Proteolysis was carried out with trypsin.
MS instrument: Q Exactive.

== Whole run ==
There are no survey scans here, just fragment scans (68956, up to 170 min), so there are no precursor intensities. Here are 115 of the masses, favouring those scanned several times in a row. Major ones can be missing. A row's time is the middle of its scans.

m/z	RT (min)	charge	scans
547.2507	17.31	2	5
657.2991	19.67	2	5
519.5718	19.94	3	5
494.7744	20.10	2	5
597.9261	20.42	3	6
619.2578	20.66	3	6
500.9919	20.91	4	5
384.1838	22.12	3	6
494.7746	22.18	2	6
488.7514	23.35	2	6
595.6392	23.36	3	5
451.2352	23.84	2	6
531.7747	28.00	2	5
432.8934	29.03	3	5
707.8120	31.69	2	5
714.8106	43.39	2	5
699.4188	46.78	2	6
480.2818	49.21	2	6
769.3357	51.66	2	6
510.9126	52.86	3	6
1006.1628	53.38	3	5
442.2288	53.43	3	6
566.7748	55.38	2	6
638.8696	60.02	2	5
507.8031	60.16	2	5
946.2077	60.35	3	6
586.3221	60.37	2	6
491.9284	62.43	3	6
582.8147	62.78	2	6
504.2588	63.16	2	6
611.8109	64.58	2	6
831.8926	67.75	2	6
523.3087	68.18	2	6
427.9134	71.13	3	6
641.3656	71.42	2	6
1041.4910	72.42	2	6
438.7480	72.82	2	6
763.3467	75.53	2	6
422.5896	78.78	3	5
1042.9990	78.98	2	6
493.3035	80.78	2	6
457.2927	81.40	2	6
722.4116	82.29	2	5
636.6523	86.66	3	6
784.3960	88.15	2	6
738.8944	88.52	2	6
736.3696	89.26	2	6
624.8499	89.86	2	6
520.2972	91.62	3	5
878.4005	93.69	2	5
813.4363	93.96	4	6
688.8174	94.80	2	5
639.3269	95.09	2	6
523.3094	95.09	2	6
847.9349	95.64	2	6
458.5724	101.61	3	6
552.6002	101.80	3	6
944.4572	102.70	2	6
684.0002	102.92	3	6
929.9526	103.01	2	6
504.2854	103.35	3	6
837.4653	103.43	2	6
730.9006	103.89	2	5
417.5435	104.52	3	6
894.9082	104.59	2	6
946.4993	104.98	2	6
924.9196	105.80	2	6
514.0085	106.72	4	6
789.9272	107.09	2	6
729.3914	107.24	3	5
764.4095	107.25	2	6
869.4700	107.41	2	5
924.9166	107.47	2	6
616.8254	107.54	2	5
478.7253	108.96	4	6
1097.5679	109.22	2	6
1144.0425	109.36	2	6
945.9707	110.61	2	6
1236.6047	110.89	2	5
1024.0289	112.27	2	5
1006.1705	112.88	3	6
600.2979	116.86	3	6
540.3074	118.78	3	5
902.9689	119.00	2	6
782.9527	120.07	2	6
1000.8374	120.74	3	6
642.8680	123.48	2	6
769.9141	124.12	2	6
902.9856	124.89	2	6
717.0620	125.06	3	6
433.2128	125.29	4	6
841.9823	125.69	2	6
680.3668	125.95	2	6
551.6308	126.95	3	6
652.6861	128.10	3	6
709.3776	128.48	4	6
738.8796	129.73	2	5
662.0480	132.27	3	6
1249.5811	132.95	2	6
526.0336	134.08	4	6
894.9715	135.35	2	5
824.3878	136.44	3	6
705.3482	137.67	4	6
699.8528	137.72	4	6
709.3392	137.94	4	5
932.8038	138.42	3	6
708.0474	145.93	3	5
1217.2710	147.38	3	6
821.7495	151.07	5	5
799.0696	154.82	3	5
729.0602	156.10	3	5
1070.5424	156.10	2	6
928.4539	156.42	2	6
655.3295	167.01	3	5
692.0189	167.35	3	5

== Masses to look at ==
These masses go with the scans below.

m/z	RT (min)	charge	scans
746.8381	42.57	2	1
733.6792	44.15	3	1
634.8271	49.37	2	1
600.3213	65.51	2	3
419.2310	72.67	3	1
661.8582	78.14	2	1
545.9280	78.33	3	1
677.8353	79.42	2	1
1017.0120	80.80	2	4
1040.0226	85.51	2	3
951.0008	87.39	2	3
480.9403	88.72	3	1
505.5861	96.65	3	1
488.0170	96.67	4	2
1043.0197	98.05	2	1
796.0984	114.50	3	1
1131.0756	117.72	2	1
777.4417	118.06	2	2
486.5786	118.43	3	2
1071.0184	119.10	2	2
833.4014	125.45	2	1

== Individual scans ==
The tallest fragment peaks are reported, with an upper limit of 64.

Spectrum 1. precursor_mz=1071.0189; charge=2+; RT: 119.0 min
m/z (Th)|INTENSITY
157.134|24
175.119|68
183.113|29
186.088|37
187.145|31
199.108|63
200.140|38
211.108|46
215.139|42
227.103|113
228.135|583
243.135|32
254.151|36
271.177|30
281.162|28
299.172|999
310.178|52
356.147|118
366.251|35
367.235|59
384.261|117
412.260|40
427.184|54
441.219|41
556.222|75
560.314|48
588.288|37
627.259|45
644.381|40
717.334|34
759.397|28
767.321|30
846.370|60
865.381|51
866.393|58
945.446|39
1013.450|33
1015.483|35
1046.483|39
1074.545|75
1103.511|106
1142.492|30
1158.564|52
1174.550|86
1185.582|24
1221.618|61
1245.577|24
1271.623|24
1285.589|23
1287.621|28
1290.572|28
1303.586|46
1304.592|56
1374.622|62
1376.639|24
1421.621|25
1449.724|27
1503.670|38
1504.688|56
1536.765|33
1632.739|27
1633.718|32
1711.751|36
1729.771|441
Interpreted peaks: none made
Best candidate: no reliable match

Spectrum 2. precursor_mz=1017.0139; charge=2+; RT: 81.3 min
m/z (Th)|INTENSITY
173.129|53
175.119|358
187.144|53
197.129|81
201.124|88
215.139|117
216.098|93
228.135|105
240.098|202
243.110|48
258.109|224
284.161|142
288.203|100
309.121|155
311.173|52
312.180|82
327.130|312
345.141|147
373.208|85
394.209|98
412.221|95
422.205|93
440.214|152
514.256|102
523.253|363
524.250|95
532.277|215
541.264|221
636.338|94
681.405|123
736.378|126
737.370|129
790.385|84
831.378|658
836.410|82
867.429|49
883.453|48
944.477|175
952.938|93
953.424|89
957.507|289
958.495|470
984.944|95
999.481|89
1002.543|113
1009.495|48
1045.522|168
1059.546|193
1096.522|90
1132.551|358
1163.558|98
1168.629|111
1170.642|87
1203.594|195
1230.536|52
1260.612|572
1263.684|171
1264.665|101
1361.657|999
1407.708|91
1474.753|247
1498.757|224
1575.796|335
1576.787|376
Interpreted peaks: 175.119 = y1, 532.277 = y4, 831.378 = y7, 944.477 = y8, 1045.522 = y9, 1132.551 = y10, 1203.594 = y11, 1260.612 = y12, 1361.657 = y13, 1474.753 = y14, 1575.796 = y15, 258.109 = b2, 345.141 = b3, 514.256 = y4-H2O, 240.098 = b2-H2O, 327.130 = b3-H2O, 440.214 = b4-H2O, 541.264 = b5-H2O, 883.453 = b9-H2O, 173.129 = int. SI-CO, 187.144 = int. IT-CO, 197.129 = int. IT-H2O, 201.124 = int. SI, 215.139 = int. IT, 216.098 = int. QS, 373.208 = int. TITG, 1576.787 = y15 M+1
Best candidate: EQSITITGASTLPSDEVER
Chance of being right: 0.99

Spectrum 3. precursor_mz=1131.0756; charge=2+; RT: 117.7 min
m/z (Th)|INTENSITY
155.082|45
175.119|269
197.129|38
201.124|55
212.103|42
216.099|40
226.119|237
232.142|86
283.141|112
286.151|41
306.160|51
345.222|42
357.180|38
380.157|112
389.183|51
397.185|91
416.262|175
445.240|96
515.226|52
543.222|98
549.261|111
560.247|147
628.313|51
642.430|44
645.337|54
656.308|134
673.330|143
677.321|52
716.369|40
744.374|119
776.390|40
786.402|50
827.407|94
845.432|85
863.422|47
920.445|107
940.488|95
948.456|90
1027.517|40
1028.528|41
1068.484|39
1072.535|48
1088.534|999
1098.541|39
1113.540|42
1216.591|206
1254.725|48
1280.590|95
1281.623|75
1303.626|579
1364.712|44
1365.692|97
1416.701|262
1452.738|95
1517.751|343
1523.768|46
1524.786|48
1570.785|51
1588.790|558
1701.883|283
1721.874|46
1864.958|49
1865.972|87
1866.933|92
Interpreted peaks: 175.119 = y1, 306.160 = y2, 549.261 = y4, 677.321 = y5, 776.390 = y6, 863.422 = y7, 920.445 = y8, 1088.534 = y10, 1216.591 = y11, 1303.626 = y12, 1416.701 = y13, 1517.751 = y14, 1588.790 = y15, 1701.883 = y16, 1864.958 = y17, 397.185 = b5, 560.247 = b6, 673.330 = b7, 744.374 = b8, 1570.785 = y15-H2O, 380.157 = b5-NH3, 543.222 = b6-NH3, 656.308 = b7-NH3, 827.407 = b9-H2O, 940.488 = b10-H2O, 1027.517 = b11-H2O, 645.337 = a7, 155.082 = int. GP, 201.124 = int. LS, 212.103 = int. GGP, 216.099 = int. SQ, 226.119 = int. PQ, 283.141 = int. GPQ, 389.183 = int. PQY, 1028.528 = b11-H2O M+1, 1865.972 = y17 M+1
Best candidate: GGGPQYLATLSQPAGSVQGWMR
Chance of being right: 0.99

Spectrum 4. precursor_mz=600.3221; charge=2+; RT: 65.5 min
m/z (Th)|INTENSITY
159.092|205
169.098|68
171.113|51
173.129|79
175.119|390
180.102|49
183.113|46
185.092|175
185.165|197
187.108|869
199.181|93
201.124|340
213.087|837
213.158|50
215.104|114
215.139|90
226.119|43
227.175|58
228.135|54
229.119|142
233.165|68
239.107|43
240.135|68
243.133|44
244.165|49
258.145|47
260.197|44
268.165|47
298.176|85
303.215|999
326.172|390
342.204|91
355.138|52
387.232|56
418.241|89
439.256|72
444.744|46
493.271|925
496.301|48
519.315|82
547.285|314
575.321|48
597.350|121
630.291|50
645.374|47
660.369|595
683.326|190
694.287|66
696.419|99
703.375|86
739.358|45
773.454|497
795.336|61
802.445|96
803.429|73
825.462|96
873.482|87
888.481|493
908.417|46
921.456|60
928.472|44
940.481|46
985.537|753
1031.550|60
Interpreted peaks: 175.119 = y1, 303.215 = y2, 418.241 = y3, 547.285 = y4, 660.369 = y5, 773.454 = y6, 387.232 = y6++, 888.481 = y7, 444.744 = y7++, 985.537 = y8, 493.271 = y8++, 215.104 = b2, 187.108 = a2, 185.092 = int. PD-CO, 199.181 = int. IL-CO, 201.124 = int. DI-CO, 213.087 = int. PD, 215.139 = int. LE-CO, 227.175 = int. IL, 229.119 = int. DI, 243.133 = int. LE, 326.172 = int. PDI, 342.204 = int. DIL, 439.256 = int. PDIL, 683.326 = int. PDILED
Best candidate: DVPDILEDKR
Chance of being right: 0.99

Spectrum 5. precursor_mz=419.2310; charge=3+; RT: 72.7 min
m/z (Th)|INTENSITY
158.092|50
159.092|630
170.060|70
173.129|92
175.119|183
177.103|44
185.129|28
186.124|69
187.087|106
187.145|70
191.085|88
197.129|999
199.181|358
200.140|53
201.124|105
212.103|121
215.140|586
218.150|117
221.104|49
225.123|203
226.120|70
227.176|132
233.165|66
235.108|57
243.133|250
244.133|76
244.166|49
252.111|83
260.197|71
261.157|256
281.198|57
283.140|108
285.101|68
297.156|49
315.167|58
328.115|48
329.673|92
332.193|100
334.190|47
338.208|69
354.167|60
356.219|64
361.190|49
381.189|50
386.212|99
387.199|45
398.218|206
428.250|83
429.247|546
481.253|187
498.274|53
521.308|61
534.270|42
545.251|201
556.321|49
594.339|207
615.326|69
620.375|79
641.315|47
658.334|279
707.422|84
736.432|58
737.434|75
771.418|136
Interpreted peaks: 261.157 = y2, 398.218 = y3, 545.251 = y4, 658.334 = y5, 329.673 = y5++, 771.418 = y6, 386.212 = y6++, 243.133 = b2, 498.274 = b8++, 244.133 = y2-NH3, 381.189 = y3-NH3, 481.253 = y4-CH4SO, 594.339 = y5-CH4SO, 641.315 = y5-NH3, 707.422 = y6-CH4SO, 225.123 = b2-H2O, 354.167 = b3-H2O, 215.140 = a2, 338.208 = int. LEL-H2O, 356.219 = int. LEL
Best candidate: ELELLLM[Oxidation]HNK
Chance of being right: 0.99

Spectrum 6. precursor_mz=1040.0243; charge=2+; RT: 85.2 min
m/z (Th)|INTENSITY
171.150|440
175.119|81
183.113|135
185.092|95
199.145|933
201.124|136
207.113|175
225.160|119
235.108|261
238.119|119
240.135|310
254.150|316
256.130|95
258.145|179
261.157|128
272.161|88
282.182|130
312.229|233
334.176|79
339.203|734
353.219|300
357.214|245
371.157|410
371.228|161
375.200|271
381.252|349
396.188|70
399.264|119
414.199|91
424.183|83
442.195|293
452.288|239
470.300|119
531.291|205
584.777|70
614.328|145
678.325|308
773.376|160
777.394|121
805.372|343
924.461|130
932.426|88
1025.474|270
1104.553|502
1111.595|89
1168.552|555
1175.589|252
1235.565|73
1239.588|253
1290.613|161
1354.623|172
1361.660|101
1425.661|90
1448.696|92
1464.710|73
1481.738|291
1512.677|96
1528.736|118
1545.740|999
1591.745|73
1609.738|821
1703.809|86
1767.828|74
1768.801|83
Interpreted peaks: 261.157 = y2, 375.200 = y3, 531.291 = y5, 678.325 = y6, 777.394 = y7, 924.461 = y8, 1168.552 = y10, 584.777 = y10++, 1239.588 = y11, 1354.623 = y12, 1425.661 = y13, 1512.677 = y14, 1609.738 = y15, 805.372 = y15++, 199.145 = b2, 312.229 = b3, 399.264 = b4, 470.300 = b5, 614.328 = y6-CH4SO, 1104.553 = y10-CH4SO, 1175.589 = y11-CH4SO, 1290.613 = y12-CH4SO, 1361.660 = y13-CH4SO, 1448.696 = y14-CH4SO, 1545.740 = y15-CH4SO, 773.376 = y15-CH4SO++, 1703.809 = y17-CH4SO, 381.252 = b4-H2O, 452.288 = b5-H2O, 171.150 = a2, 183.113 = int. IS-H2O, 185.092 = int. PS, 201.124 = int. IS, 238.119 = int. SAP-H2O, 254.150 = int. ISA-H2O, 256.130 = int. SAP, 272.161 = int. ISA, 371.157 = int. PSAD, 371.228 = int. VISA, 442.195 = int. PSADA
Best candidate: VVISAPSADAPM[Oxidation]FVM[Oxidation]GVNNK
Chance of being right: 0.99

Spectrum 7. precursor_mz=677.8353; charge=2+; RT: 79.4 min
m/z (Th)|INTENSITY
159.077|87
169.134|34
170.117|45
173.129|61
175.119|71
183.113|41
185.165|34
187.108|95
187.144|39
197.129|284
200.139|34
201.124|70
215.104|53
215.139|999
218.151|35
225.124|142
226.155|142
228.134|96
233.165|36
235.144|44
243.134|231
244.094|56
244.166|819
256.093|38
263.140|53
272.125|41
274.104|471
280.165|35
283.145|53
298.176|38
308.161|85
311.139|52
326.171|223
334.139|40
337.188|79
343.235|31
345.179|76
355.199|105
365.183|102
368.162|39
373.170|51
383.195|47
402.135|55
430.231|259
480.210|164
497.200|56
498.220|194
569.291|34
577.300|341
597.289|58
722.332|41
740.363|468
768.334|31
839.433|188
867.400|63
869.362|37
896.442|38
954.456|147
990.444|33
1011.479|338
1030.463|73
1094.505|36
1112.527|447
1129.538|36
Interpreted peaks: 244.166 = y2, 430.231 = y4, 577.300 = y5, 740.363 = y6, 839.433 = y7, 954.456 = y8, 1011.479 = y9, 1112.527 = y10, 243.134 = b2, 226.155 = y2-H2O, 355.199 = y3-H2O, 225.124 = b2-H2O, 326.171 = b3-H2O, 383.195 = b4-H2O, 498.220 = b5-H2O, 597.289 = b6-H2O, 215.139 = a2, 159.077 = int. TG, 187.108 = int. DV-CO, 215.104 = int. DV, 235.144 = int. VY-CO, 256.093 = int. TGD-H2O, 263.140 = int. VY, 272.125 = int. GDV, 274.104 = int. TGD, 283.145 = int. YF-CO, 311.139 = int. YF, 334.139 = int. FGE, 368.162 = int. YFG, 373.170 = int. TGDV, 497.200 = int. YFGE
Best candidate: ELTGDVYFGEPK
Chance of being right: 0.99

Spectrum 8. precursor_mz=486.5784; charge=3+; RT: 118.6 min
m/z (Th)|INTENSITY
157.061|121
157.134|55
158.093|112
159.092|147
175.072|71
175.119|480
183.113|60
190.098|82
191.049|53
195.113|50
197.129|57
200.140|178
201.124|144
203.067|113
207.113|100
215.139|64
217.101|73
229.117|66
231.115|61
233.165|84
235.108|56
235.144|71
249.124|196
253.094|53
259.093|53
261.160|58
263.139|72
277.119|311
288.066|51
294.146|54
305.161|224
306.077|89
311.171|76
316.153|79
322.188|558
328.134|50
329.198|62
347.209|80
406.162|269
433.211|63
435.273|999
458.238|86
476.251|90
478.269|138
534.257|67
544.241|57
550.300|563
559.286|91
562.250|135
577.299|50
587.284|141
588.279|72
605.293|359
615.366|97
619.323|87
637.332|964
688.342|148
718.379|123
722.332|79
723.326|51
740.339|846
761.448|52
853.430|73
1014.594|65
Interpreted peaks: 175.119 = y1, 322.188 = y2, 435.273 = y3, 550.300 = y4, 637.332 = y5, 740.339 = y6, 853.430 = y7, 200.140 = b2, 347.209 = b3, 476.251 = b4, 605.293 = b5, 718.379 = b6, 158.093 = y1-NH3, 305.161 = y2-NH3, 619.323 = y5-H2O, 722.332 = y6-H2O, 183.113 = b2-NH3, 329.198 = b3-H2O, 458.238 = b4-H2O, 587.284 = b5-H2O, 294.146 = b5-H2O++, 577.299 = a5, 175.072 = int. SD-CO, 191.049 = int. CS, 201.124 = int. DL-CO, 203.067 = int. SD, 217.101 = int. LC, 229.117 = int. DL, 233.165 = int. LF-CO, 249.124 = int. FE-CO, 259.093 = int. EE, 261.160 = int. LF, 277.119 = int. FE, 288.066 = int. CSD-H2O, 306.077 = int. CSD, 316.153 = int. SDL, 406.162 = int. FEE, 534.257 = int. KFEE
Best candidate: AKFEELCSDLFR
Chance of being right: 0.99

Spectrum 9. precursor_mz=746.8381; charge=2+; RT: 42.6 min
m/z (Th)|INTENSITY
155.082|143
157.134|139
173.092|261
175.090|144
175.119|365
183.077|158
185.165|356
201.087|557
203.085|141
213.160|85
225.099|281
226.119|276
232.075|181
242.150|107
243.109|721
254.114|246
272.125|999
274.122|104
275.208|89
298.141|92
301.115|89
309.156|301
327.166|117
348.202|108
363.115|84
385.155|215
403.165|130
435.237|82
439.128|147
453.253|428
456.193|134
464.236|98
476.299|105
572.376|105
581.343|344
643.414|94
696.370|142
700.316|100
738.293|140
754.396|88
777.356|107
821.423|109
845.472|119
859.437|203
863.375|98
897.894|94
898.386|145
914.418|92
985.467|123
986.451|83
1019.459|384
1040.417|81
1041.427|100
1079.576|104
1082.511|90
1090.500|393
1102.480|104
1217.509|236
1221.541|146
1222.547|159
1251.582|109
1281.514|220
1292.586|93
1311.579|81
Interpreted peaks: 243.109 = y2, 453.253 = y4, 581.343 = y5, 696.370 = y6, 859.437 = y7, 1019.459 = y8, 1090.500 = y9, 1221.541 = y10, 1292.586 = y11, 201.087 = b2, 272.125 = b3, 403.165 = b4, 1040.417 = b9, 225.099 = y2-H2O, 435.237 = y4-H2O, 183.077 = b2-H2O, 254.114 = b3-H2O, 385.155 = b4-H2O, 456.193 = b5-H2O, 173.092 = a2, 175.090 = int. AM-CO, 203.085 = int. AM, 232.075 = int. AC[Carbamidomethyl], 274.122 = int. AAM, 348.202 = int. PIH, 363.115 = int. MAC[Carbamidomethyl], 439.128 = int. C[Carbamidomethyl]YD, 476.299 = int. KPIH, 1041.427 = b9 M+1, 1222.547 = y10 M+1
Best candidate: EAAMAC[Carbamidomethyl]YDKPIHS
Chance of being right: 0.99

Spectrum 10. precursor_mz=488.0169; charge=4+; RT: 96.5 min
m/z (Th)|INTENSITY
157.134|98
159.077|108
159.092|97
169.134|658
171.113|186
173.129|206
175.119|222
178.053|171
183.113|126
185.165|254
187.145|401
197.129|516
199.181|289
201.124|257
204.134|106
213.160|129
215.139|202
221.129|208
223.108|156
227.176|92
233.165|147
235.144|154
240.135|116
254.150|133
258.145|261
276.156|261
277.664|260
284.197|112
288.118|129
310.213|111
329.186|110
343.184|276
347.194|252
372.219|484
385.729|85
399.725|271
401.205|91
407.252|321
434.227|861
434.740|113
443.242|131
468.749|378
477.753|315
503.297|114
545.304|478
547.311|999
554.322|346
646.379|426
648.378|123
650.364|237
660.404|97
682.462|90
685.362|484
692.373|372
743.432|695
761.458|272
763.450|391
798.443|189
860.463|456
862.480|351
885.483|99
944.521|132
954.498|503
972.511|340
Interpreted peaks: 276.156 = y2, 347.194 = y3, 434.227 = y4, 547.311 = y5, 646.379 = y6, 743.432 = y7, 372.219 = y7++, 407.252 = b3, 554.322 = b4, 277.664 = b4++, 685.362 = b5, 343.184 = b5++, 798.443 = b6, 399.725 = b6++, 885.483 = b7, 443.242 = b7++, 972.511 = b8, 258.145 = y2-H2O, 329.186 = y3-H2O, 954.498 = b8-H2O, 477.753 = b8-H2O++, 944.521 = a8, 159.077 = int. SA, 169.134 = int. PV-CO, 173.129 = int. LS-CO, 183.113 = int. LS-H2O, 185.165 = int. VI-CO, 197.129 = int. PV, 201.124 = int. LS, 213.160 = int. VI, 288.118 = int. SAE, 310.213 = int. PVI, 401.205 = int. ISAE
Best candidate: RIHFMLSSYAPVISAEK
Chance of being right: 0.99

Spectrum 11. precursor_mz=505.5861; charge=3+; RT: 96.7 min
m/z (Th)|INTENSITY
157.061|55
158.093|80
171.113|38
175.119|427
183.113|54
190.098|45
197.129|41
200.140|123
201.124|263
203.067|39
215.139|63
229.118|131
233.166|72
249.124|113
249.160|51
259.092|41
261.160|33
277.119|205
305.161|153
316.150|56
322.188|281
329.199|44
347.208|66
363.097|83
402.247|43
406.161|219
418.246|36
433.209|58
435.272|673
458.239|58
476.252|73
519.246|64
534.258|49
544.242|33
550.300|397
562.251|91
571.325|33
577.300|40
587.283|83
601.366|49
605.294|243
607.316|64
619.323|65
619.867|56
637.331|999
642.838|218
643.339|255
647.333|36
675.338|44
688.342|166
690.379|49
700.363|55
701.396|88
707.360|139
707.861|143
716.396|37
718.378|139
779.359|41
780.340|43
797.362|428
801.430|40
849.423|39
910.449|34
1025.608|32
Against scan 8, the neutral mass is about 57.02 Da heavier. Recurring here: that scan's b4, b5, b6, y1, y2, y3, y4 and y5. Shifted by that mass: scan 8's y6 to 797.362, y7 to 910.449.
Interpreted peaks: 175.119 = y1, 322.188 = y2, 435.272 = y3, 550.300 = y4, 637.331 = y5, 797.362 = y6, 910.449 = y7, 200.140 = b2, 347.208 = b3, 476.252 = b4, 605.294 = b5, 718.378 = b6, 158.093 = y1-NH3, 305.161 = y2-NH3, 418.246 = y3-NH3, 619.323 = y5-H2O, 779.359 = y6-H2O, 780.340 = y6-NH3, 183.113 = b2-NH3, 329.199 = b3-H2O, 458.239 = b4-H2O, 587.283 = b5-H2O, 700.363 = b6-H2O, 577.300 = a5, 690.379 = a6, 201.124 = int. DL-CO, 203.067 = int. SD, 229.118 = int. DL, 233.166 = int. LF-CO, 249.124 = int. FE-CO, 259.092 = int. EE, 261.160 = int. LF, 277.119 = int. FE, 316.150 = int. SDL, 363.097 = int. C[Carbamidomethyl]SD, 406.161 = int. FEE, 519.246 = int. FEEL, 534.258 = int. KFEE
Best candidate: AKFEELC[Carbamidomethyl]SDLFR
Chance of being right: 0.99

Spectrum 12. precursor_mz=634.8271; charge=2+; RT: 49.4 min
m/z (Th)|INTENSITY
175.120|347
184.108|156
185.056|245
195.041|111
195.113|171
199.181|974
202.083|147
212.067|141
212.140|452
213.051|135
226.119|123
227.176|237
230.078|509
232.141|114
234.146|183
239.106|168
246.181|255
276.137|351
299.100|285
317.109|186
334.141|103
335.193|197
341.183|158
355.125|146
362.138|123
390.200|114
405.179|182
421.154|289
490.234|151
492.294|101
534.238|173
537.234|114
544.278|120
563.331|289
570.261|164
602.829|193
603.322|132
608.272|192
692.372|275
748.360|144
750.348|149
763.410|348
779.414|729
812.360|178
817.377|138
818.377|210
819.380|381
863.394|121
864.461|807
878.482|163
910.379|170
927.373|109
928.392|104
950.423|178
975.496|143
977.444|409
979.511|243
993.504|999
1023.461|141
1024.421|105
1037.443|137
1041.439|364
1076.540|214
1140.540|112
Interpreted peaks: 246.181 = y2, 779.414 = y6, 878.482 = y7, 993.504 = y8, 1140.540 = y9, 276.137 = b2, 490.234 = b4, 750.348 = b6, 910.379 = b7, 1023.461 = b8, 975.496 = y8-H2O, 1076.540 = y9-CH4SO, 212.140 = b2-CH4SO, 570.261 = b5-NH3, 362.138 = int. M[Oxidation]DV, 421.154 = int. PYC[Carbamidomethyl], 534.238 = int. PYC[Carbamidomethyl]I
Best candidate: KM[Oxidation]DVPYC[Carbamidomethyl]IVK
Chance of being right: 0.99

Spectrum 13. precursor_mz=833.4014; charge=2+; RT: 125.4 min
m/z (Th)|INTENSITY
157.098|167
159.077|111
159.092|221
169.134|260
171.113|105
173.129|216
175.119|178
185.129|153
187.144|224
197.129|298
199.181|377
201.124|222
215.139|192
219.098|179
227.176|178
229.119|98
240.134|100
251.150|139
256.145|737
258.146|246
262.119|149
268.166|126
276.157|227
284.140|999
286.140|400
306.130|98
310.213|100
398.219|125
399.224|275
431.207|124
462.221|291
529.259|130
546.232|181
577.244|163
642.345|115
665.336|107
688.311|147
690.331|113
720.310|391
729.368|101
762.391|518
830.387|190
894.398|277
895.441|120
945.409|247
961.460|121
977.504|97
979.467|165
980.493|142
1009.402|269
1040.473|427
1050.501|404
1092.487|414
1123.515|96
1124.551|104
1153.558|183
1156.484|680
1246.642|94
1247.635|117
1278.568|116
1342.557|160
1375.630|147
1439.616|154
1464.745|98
Interpreted peaks: 276.157 = y2, 462.221 = y4, 577.244 = y5, 690.331 = y6, 894.398 = y8, 1009.402 = y9, 1156.484 = y10, 1342.557 = y11, 1439.616 = y12, 720.310 = y12++, 227.176 = b2, 258.146 = y2-H2O, 830.387 = y8-CH4SO, 1092.487 = y10-CH4SO, 1278.568 = y11-CH4SO, 688.311 = y12-CH4SO++, 199.181 = a2, 431.207 = int. PWF, 546.232 = int. PWFD, 159.092 = Imm-W
Best candidate: LLPWFDGM[Oxidation]LDADEK
Chance of being right: 0.99

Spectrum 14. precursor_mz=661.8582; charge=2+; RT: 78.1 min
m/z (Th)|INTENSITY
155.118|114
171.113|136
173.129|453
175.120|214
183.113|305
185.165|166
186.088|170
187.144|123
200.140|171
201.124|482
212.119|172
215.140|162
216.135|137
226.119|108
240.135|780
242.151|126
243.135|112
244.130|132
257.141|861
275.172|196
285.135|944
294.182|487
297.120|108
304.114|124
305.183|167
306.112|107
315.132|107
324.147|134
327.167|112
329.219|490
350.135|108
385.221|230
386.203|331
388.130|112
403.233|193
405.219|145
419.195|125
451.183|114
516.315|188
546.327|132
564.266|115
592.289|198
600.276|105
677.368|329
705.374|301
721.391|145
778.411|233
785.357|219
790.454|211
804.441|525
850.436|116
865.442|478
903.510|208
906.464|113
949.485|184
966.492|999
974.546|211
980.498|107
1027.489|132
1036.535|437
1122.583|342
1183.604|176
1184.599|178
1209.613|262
Interpreted peaks: 175.120 = y1, 592.289 = y5, 705.374 = y6, 804.441 = y7, 903.510 = y8, 974.546 = y9, 201.124 = b2, 419.195 = b4, 183.113 = b2-H2O, 173.129 = a2
Best candidate: LSM[Oxidation]AVVLTAMNR isolated at M+1
Chance of being right: 0.99

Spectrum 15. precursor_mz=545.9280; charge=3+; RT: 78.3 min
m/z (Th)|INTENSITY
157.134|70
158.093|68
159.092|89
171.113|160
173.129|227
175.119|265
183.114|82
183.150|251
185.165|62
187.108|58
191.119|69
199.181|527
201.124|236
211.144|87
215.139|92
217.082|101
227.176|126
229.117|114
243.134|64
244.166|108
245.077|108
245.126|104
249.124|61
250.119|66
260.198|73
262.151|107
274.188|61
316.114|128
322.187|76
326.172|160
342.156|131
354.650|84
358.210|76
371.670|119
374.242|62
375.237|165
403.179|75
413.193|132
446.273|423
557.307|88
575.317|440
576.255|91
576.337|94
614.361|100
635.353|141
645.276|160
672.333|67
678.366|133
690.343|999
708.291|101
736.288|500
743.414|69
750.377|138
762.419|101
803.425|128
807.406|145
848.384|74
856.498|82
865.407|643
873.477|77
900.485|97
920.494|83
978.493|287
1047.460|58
Interpreted peaks: 175.119 = y1, 262.151 = y2, 375.237 = y3, 446.273 = y4, 575.317 = y5, 690.343 = y6, 803.425 = y7, 900.485 = y8, 342.156 = b3, 413.193 = b4, 576.255 = b5, 736.288 = b6, 158.093 = y1-NH3, 245.126 = y2-NH3, 358.210 = y3-NH3, 557.307 = y5-H2O, 672.333 = y6-H2O, 708.291 = a6, 316.114 = int. DEA, 326.172 = int. PLD
Best candidate: FGHAYC[Carbamidomethyl]PLDEALSR
Chance of being right: 0.99

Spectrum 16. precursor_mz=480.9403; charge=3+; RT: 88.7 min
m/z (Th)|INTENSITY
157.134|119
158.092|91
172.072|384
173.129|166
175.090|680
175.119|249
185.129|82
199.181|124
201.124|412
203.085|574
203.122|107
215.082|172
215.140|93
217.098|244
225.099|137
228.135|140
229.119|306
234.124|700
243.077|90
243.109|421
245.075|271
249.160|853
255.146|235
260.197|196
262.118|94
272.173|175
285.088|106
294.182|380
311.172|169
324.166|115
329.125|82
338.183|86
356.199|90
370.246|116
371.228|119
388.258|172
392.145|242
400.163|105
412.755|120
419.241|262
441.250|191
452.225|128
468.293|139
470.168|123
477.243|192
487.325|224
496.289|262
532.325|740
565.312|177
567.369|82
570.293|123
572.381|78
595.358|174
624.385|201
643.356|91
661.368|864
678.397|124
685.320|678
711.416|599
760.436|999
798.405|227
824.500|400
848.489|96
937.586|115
Interpreted peaks: 260.197 = y2, 388.258 = y3, 487.325 = y4, 624.385 = y5, 711.416 = y6, 824.500 = y7, 412.755 = y7++, 937.586 = y8, 262.118 = b2, 370.246 = y3-H2O, 371.228 = y3-NH3, 234.124 = a2
Best candidate: NFGNALISHVQLK
Chance of being right: 0.99

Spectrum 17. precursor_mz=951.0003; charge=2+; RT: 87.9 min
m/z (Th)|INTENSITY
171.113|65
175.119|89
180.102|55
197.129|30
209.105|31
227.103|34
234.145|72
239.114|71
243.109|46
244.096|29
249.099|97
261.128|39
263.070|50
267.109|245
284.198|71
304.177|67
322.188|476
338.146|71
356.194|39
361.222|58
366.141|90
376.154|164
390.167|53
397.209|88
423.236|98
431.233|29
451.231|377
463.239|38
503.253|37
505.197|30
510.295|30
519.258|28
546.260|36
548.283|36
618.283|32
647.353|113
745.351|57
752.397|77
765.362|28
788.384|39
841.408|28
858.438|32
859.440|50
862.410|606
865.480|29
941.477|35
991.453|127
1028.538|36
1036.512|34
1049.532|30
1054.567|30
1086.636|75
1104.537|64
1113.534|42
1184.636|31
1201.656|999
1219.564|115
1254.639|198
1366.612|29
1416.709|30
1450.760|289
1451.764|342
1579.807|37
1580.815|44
Interpreted peaks: 175.119 = y1, 361.222 = y3, 765.362 = y7, 862.410 = y8, 991.453 = y9, 1104.537 = y10, 1219.564 = y11
Best candidate: PRAILMDLEPGTMDSVR
Chance of being right: 0.75

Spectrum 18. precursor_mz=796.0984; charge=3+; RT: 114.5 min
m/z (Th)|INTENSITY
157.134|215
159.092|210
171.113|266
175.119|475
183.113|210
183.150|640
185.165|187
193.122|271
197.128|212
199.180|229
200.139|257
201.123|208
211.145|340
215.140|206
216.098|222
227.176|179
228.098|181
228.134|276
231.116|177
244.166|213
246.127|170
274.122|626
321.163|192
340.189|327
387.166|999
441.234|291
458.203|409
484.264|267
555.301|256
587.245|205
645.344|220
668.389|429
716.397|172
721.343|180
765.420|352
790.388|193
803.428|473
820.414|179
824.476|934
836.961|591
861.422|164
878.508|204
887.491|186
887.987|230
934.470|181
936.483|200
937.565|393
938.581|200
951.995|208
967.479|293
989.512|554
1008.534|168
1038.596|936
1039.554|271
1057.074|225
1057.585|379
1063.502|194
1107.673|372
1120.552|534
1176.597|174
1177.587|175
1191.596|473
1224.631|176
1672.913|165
Interpreted peaks: 175.119 = y1, 555.301 = y5, 668.389 = y6, 824.476 = y8, 937.565 = y9, 1107.673 = y11, 1672.913 = y17, 836.961 = y17++, 887.491 = y18++, 951.995 = y19++, 1008.534 = y20++, 1057.074 = y21++, 274.122 = b2, 484.264 = b4, 246.127 = a2, 340.189 = int. PIE, 441.234 = int. PIET, 887.987 = y18++ M+1, 1057.585 = y21++ M+1
Best candidate: IC[Carbamidomethyl]PIETPEGPNAGLIGVLATHAR
Chance of being right: 0.99

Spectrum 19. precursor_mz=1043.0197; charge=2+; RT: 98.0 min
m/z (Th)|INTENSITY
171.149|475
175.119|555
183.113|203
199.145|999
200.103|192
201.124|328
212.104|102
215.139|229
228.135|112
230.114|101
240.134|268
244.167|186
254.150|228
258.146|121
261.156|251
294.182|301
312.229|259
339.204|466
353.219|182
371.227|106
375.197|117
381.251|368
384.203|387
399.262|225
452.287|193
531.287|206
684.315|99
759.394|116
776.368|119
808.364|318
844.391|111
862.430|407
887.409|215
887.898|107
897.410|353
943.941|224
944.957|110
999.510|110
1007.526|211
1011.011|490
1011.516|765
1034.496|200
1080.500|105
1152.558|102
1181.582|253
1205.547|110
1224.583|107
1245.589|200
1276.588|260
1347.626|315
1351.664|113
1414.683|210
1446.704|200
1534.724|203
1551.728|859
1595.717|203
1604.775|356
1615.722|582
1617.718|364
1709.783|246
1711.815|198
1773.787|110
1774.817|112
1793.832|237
Interpreted peaks: 261.156 = y2, 375.197 = y3, 531.287 = y5, 1152.558 = y10, 1615.722 = y15, 808.364 = y15++, 1773.787 = y17, 887.409 = y17++, 943.941 = y18++, 199.145 = b2, 312.229 = b3, 399.262 = b4, 862.430 = b9, 1551.728 = y15-CH4SO, 776.368 = y15-CH4SO++, 1709.783 = y17-CH4SO, 381.251 = b4-H2O, 452.287 = b5-H2O, 171.149 = a2, 1011.011 = precursor-CH4SO++, 1034.496 = precursor-NH3++, 371.227 = int. VISA, 1011.516 = precursor-CH4SO++ M+1
Best candidate: VVISAPSADAPMFVM[Oxidation]GVNNK plus a sodium ion in place of a proton (+21.982 Da), site not determined
Chance of being right: 0.25
Alternative assignments: VVISAPSADAPM[Oxidation]FVMGVNNK, carrying a sodium ion in place of a proton (+21.982 Da) at an undetermined site (confidence 0.15)
Positional isomers that this scan does not fully resolve.

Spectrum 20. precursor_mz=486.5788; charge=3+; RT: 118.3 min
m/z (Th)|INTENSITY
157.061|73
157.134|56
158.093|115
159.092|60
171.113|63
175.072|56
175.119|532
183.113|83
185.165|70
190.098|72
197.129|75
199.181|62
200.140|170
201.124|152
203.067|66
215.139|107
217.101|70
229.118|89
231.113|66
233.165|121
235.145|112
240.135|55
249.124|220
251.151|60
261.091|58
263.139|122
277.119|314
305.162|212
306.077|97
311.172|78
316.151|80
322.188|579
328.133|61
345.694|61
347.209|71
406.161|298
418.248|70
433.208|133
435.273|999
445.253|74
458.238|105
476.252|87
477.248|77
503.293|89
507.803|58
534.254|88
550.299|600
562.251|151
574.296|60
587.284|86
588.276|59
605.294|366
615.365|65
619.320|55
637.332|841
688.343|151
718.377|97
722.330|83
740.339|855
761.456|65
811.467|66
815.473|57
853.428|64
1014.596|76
The same precursor as scan 8 and at about the same time. Shared peaks include scan 8's b6, y1, y2, y3, y4, y5, y6 and y7.
Interpreted peaks: 175.119 = y1, 322.188 = y2, 435.273 = y3, 550.299 = y4, 637.332 = y5, 740.339 = y6, 853.428 = y7, 200.140 = b2, 347.209 = b3, 476.252 = b4, 605.294 = b5, 718.377 = b6, 158.093 = y1-NH3, 305.162 = y2-NH3, 418.248 = y3-NH3, 619.320 = y5-H2O, 722.330 = y6-H2O, 183.113 = b2-NH3, 458.238 = b4-H2O, 587.284 = b5-H2O, 175.072 = int. SD-CO, 201.124 = int. DL-CO, 203.067 = int. SD, 217.101 = int. LC, 229.118 = int. DL, 249.124 = int. FE-CO, 277.119 = int. FE, 306.077 = int. CSD, 316.151 = int. SDL, 406.161 = int. FEE, 534.254 = int. KFEE
Best candidate: AKFEELCSDLFR
Chance of being right: 0.99

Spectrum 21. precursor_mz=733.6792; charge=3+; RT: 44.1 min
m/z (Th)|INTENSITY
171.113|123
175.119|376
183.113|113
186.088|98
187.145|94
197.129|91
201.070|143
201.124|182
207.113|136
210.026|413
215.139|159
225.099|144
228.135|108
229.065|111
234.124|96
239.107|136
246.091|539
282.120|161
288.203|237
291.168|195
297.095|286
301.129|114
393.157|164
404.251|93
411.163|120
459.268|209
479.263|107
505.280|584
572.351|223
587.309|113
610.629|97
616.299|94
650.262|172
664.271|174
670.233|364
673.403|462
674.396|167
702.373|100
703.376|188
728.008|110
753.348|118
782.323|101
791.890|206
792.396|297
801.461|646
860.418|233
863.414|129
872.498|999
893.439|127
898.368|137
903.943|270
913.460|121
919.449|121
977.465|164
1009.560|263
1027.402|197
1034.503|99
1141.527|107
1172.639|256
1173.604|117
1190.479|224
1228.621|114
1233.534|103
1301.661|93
Interpreted peaks: 175.119 = y1, 459.268 = y4, 572.351 = y5, 673.403 = y6, 801.461 = y7, 872.498 = y8, 1009.560 = y9, 505.280 = y9++, 1172.639 = y10, 1301.661 = y11, 791.890 = y14++, 860.418 = y15++, 903.943 = y16++, 977.465 = y17++, 1034.503 = y18++, 246.091 = b2, 393.157 = b3, 898.368 = b8, 1027.402 = b9, 1190.479 = b10, 664.271 = b11++, 229.065 = b2-NH3, 728.008 = precursor-NH3+++, 186.088 = int. AN, 187.145 = int. TI-CO, 197.129 = int. TI-H2O, 215.139 = int. TI, 225.099 = int. SH, 282.120 = int. SHG, 301.129 = int. YH, 411.163 = int. GSHE, 792.396 = y14++ M+1
Best candidate: MNFSHGSHEYHAQTIANVR
Chance of being right: 0.99

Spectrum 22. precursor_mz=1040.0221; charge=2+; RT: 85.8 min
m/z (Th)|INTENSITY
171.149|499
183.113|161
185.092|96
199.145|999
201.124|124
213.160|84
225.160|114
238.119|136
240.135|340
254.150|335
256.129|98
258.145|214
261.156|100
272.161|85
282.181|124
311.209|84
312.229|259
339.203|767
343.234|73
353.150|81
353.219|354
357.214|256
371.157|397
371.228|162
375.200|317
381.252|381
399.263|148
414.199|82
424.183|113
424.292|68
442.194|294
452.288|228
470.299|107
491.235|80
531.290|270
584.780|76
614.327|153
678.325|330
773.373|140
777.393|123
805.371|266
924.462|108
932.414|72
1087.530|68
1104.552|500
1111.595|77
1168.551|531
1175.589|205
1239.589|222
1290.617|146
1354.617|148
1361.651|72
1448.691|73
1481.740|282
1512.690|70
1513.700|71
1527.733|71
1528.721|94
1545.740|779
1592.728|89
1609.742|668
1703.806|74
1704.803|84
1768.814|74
The same precursor as scan 6. The peaks in common include that scan's y8, y10, y10++, y11, y12, y14, y15 and y15++.
Interpreted peaks: 261.156 = y2, 375.200 = y3, 531.290 = y5, 678.325 = y6, 777.393 = y7, 924.462 = y8, 1168.551 = y10, 584.780 = y10++, 1239.589 = y11, 1354.617 = y12, 1512.690 = y14, 1609.742 = y15, 805.371 = y15++, 199.145 = b2, 312.229 = b3, 399.263 = b4, 470.299 = b5, 614.327 = y6-CH4SO, 1104.552 = y10-CH4SO, 1175.589 = y11-CH4SO, 1290.617 = y12-CH4SO, 1361.651 = y13-CH4SO, 1448.691 = y14-CH4SO, 1545.740 = y15-CH4SO, 773.373 = y15-CH4SO++, 1703.806 = y17-CH4SO, 381.252 = b4-H2O, 452.288 = b5-H2O, 171.149 = a2, 183.113 = int. IS-H2O, 185.092 = int. PS, 201.124 = int. IS, 213.160 = int. VI, 238.119 = int. SAP-H2O, 254.150 = int. ISA-H2O, 256.129 = int. SAP, 272.161 = int. ISA, 371.157 = int. PSAD, 371.228 = int. VISA, 442.194 = int. PSADA, 491.235 = int. PM[Oxidation]FV, 1513.700 = y14 M+1, 1704.803 = y17-CH4SO M+1
Best candidate: VVISAPSADAPM[Oxidation]FVM[Oxidation]GVNNK
Chance of being right: 0.99

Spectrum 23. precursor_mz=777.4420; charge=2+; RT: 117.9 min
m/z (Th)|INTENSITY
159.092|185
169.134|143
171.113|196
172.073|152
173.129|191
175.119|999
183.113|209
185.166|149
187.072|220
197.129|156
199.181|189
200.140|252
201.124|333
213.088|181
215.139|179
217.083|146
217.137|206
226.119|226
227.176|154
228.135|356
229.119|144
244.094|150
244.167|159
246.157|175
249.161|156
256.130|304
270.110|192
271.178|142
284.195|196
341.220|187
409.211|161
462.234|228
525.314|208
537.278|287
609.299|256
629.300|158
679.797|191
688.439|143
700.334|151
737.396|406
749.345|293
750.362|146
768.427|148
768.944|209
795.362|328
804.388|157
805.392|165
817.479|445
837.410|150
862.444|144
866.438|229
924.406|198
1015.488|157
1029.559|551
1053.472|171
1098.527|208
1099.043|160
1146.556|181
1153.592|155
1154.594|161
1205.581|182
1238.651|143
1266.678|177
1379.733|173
Interpreted peaks: 175.119 = y1, 688.439 = y6, 817.479 = y7, 1029.559 = y9, 256.130 = b2, 525.314 = b4, 737.396 = b6, 866.438 = b7, 1153.592 = b10, 1266.678 = b11, 271.178 = y2-NH3, 228.135 = a2, 341.220 = a3, 768.427 = precursor-H2O++, 1154.594 = b10 M+1
Best candidate: [Acetyl]-VNIRPDEISSIIR
Chance of being right: 0.99

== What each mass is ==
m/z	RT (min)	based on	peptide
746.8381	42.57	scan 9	EAAMAC[Carbamidomethyl]YDKPIHS
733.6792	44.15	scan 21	MNFSHGSHEYHAQTIANVR
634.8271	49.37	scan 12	KM[Oxidation]DVPYC[Carbamidomethyl]IVK
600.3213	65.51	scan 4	DVPDILEDKR
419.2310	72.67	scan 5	ELELLLM[Oxidation]HNK
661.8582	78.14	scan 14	LSM[Oxidation]AVVLTAMNR isolated at M+1
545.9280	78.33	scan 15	FGHAYC[Carbamidomethyl]PLDEALSR
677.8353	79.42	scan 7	ELTGDVYFGEPK
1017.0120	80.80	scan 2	EQSITITGASTLPSDEVER
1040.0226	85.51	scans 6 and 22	VVISAPSADAPM[Oxidation]FVM[Oxidation]GVNNK
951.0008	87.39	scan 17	PRAILMDLEPGTMDSVR (uncertain)
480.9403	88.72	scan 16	NFGNALISHVQLK
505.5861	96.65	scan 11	AKFEELC[Carbamidomethyl]SDLFR
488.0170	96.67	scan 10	RIHFMLSSYAPVISAEK
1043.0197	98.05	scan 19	VVISAPSADAPMFVM[Oxidation]GVNNK with a sodium ion in place of a proton (+21.982 Da); the site is not settled (only a guess)
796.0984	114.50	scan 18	IC[Carbamidomethyl]PIETPEGPNAGLIGVLATHAR
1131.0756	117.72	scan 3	GGGPQYLATLSQPAGSVQGWMR
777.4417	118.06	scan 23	[Acetyl]-VNIRPDEISSIIR
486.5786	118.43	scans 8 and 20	AKFEELCSDLFR
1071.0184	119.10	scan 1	not assigned
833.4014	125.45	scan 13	LLPWFDGM[Oxidation]LDADEK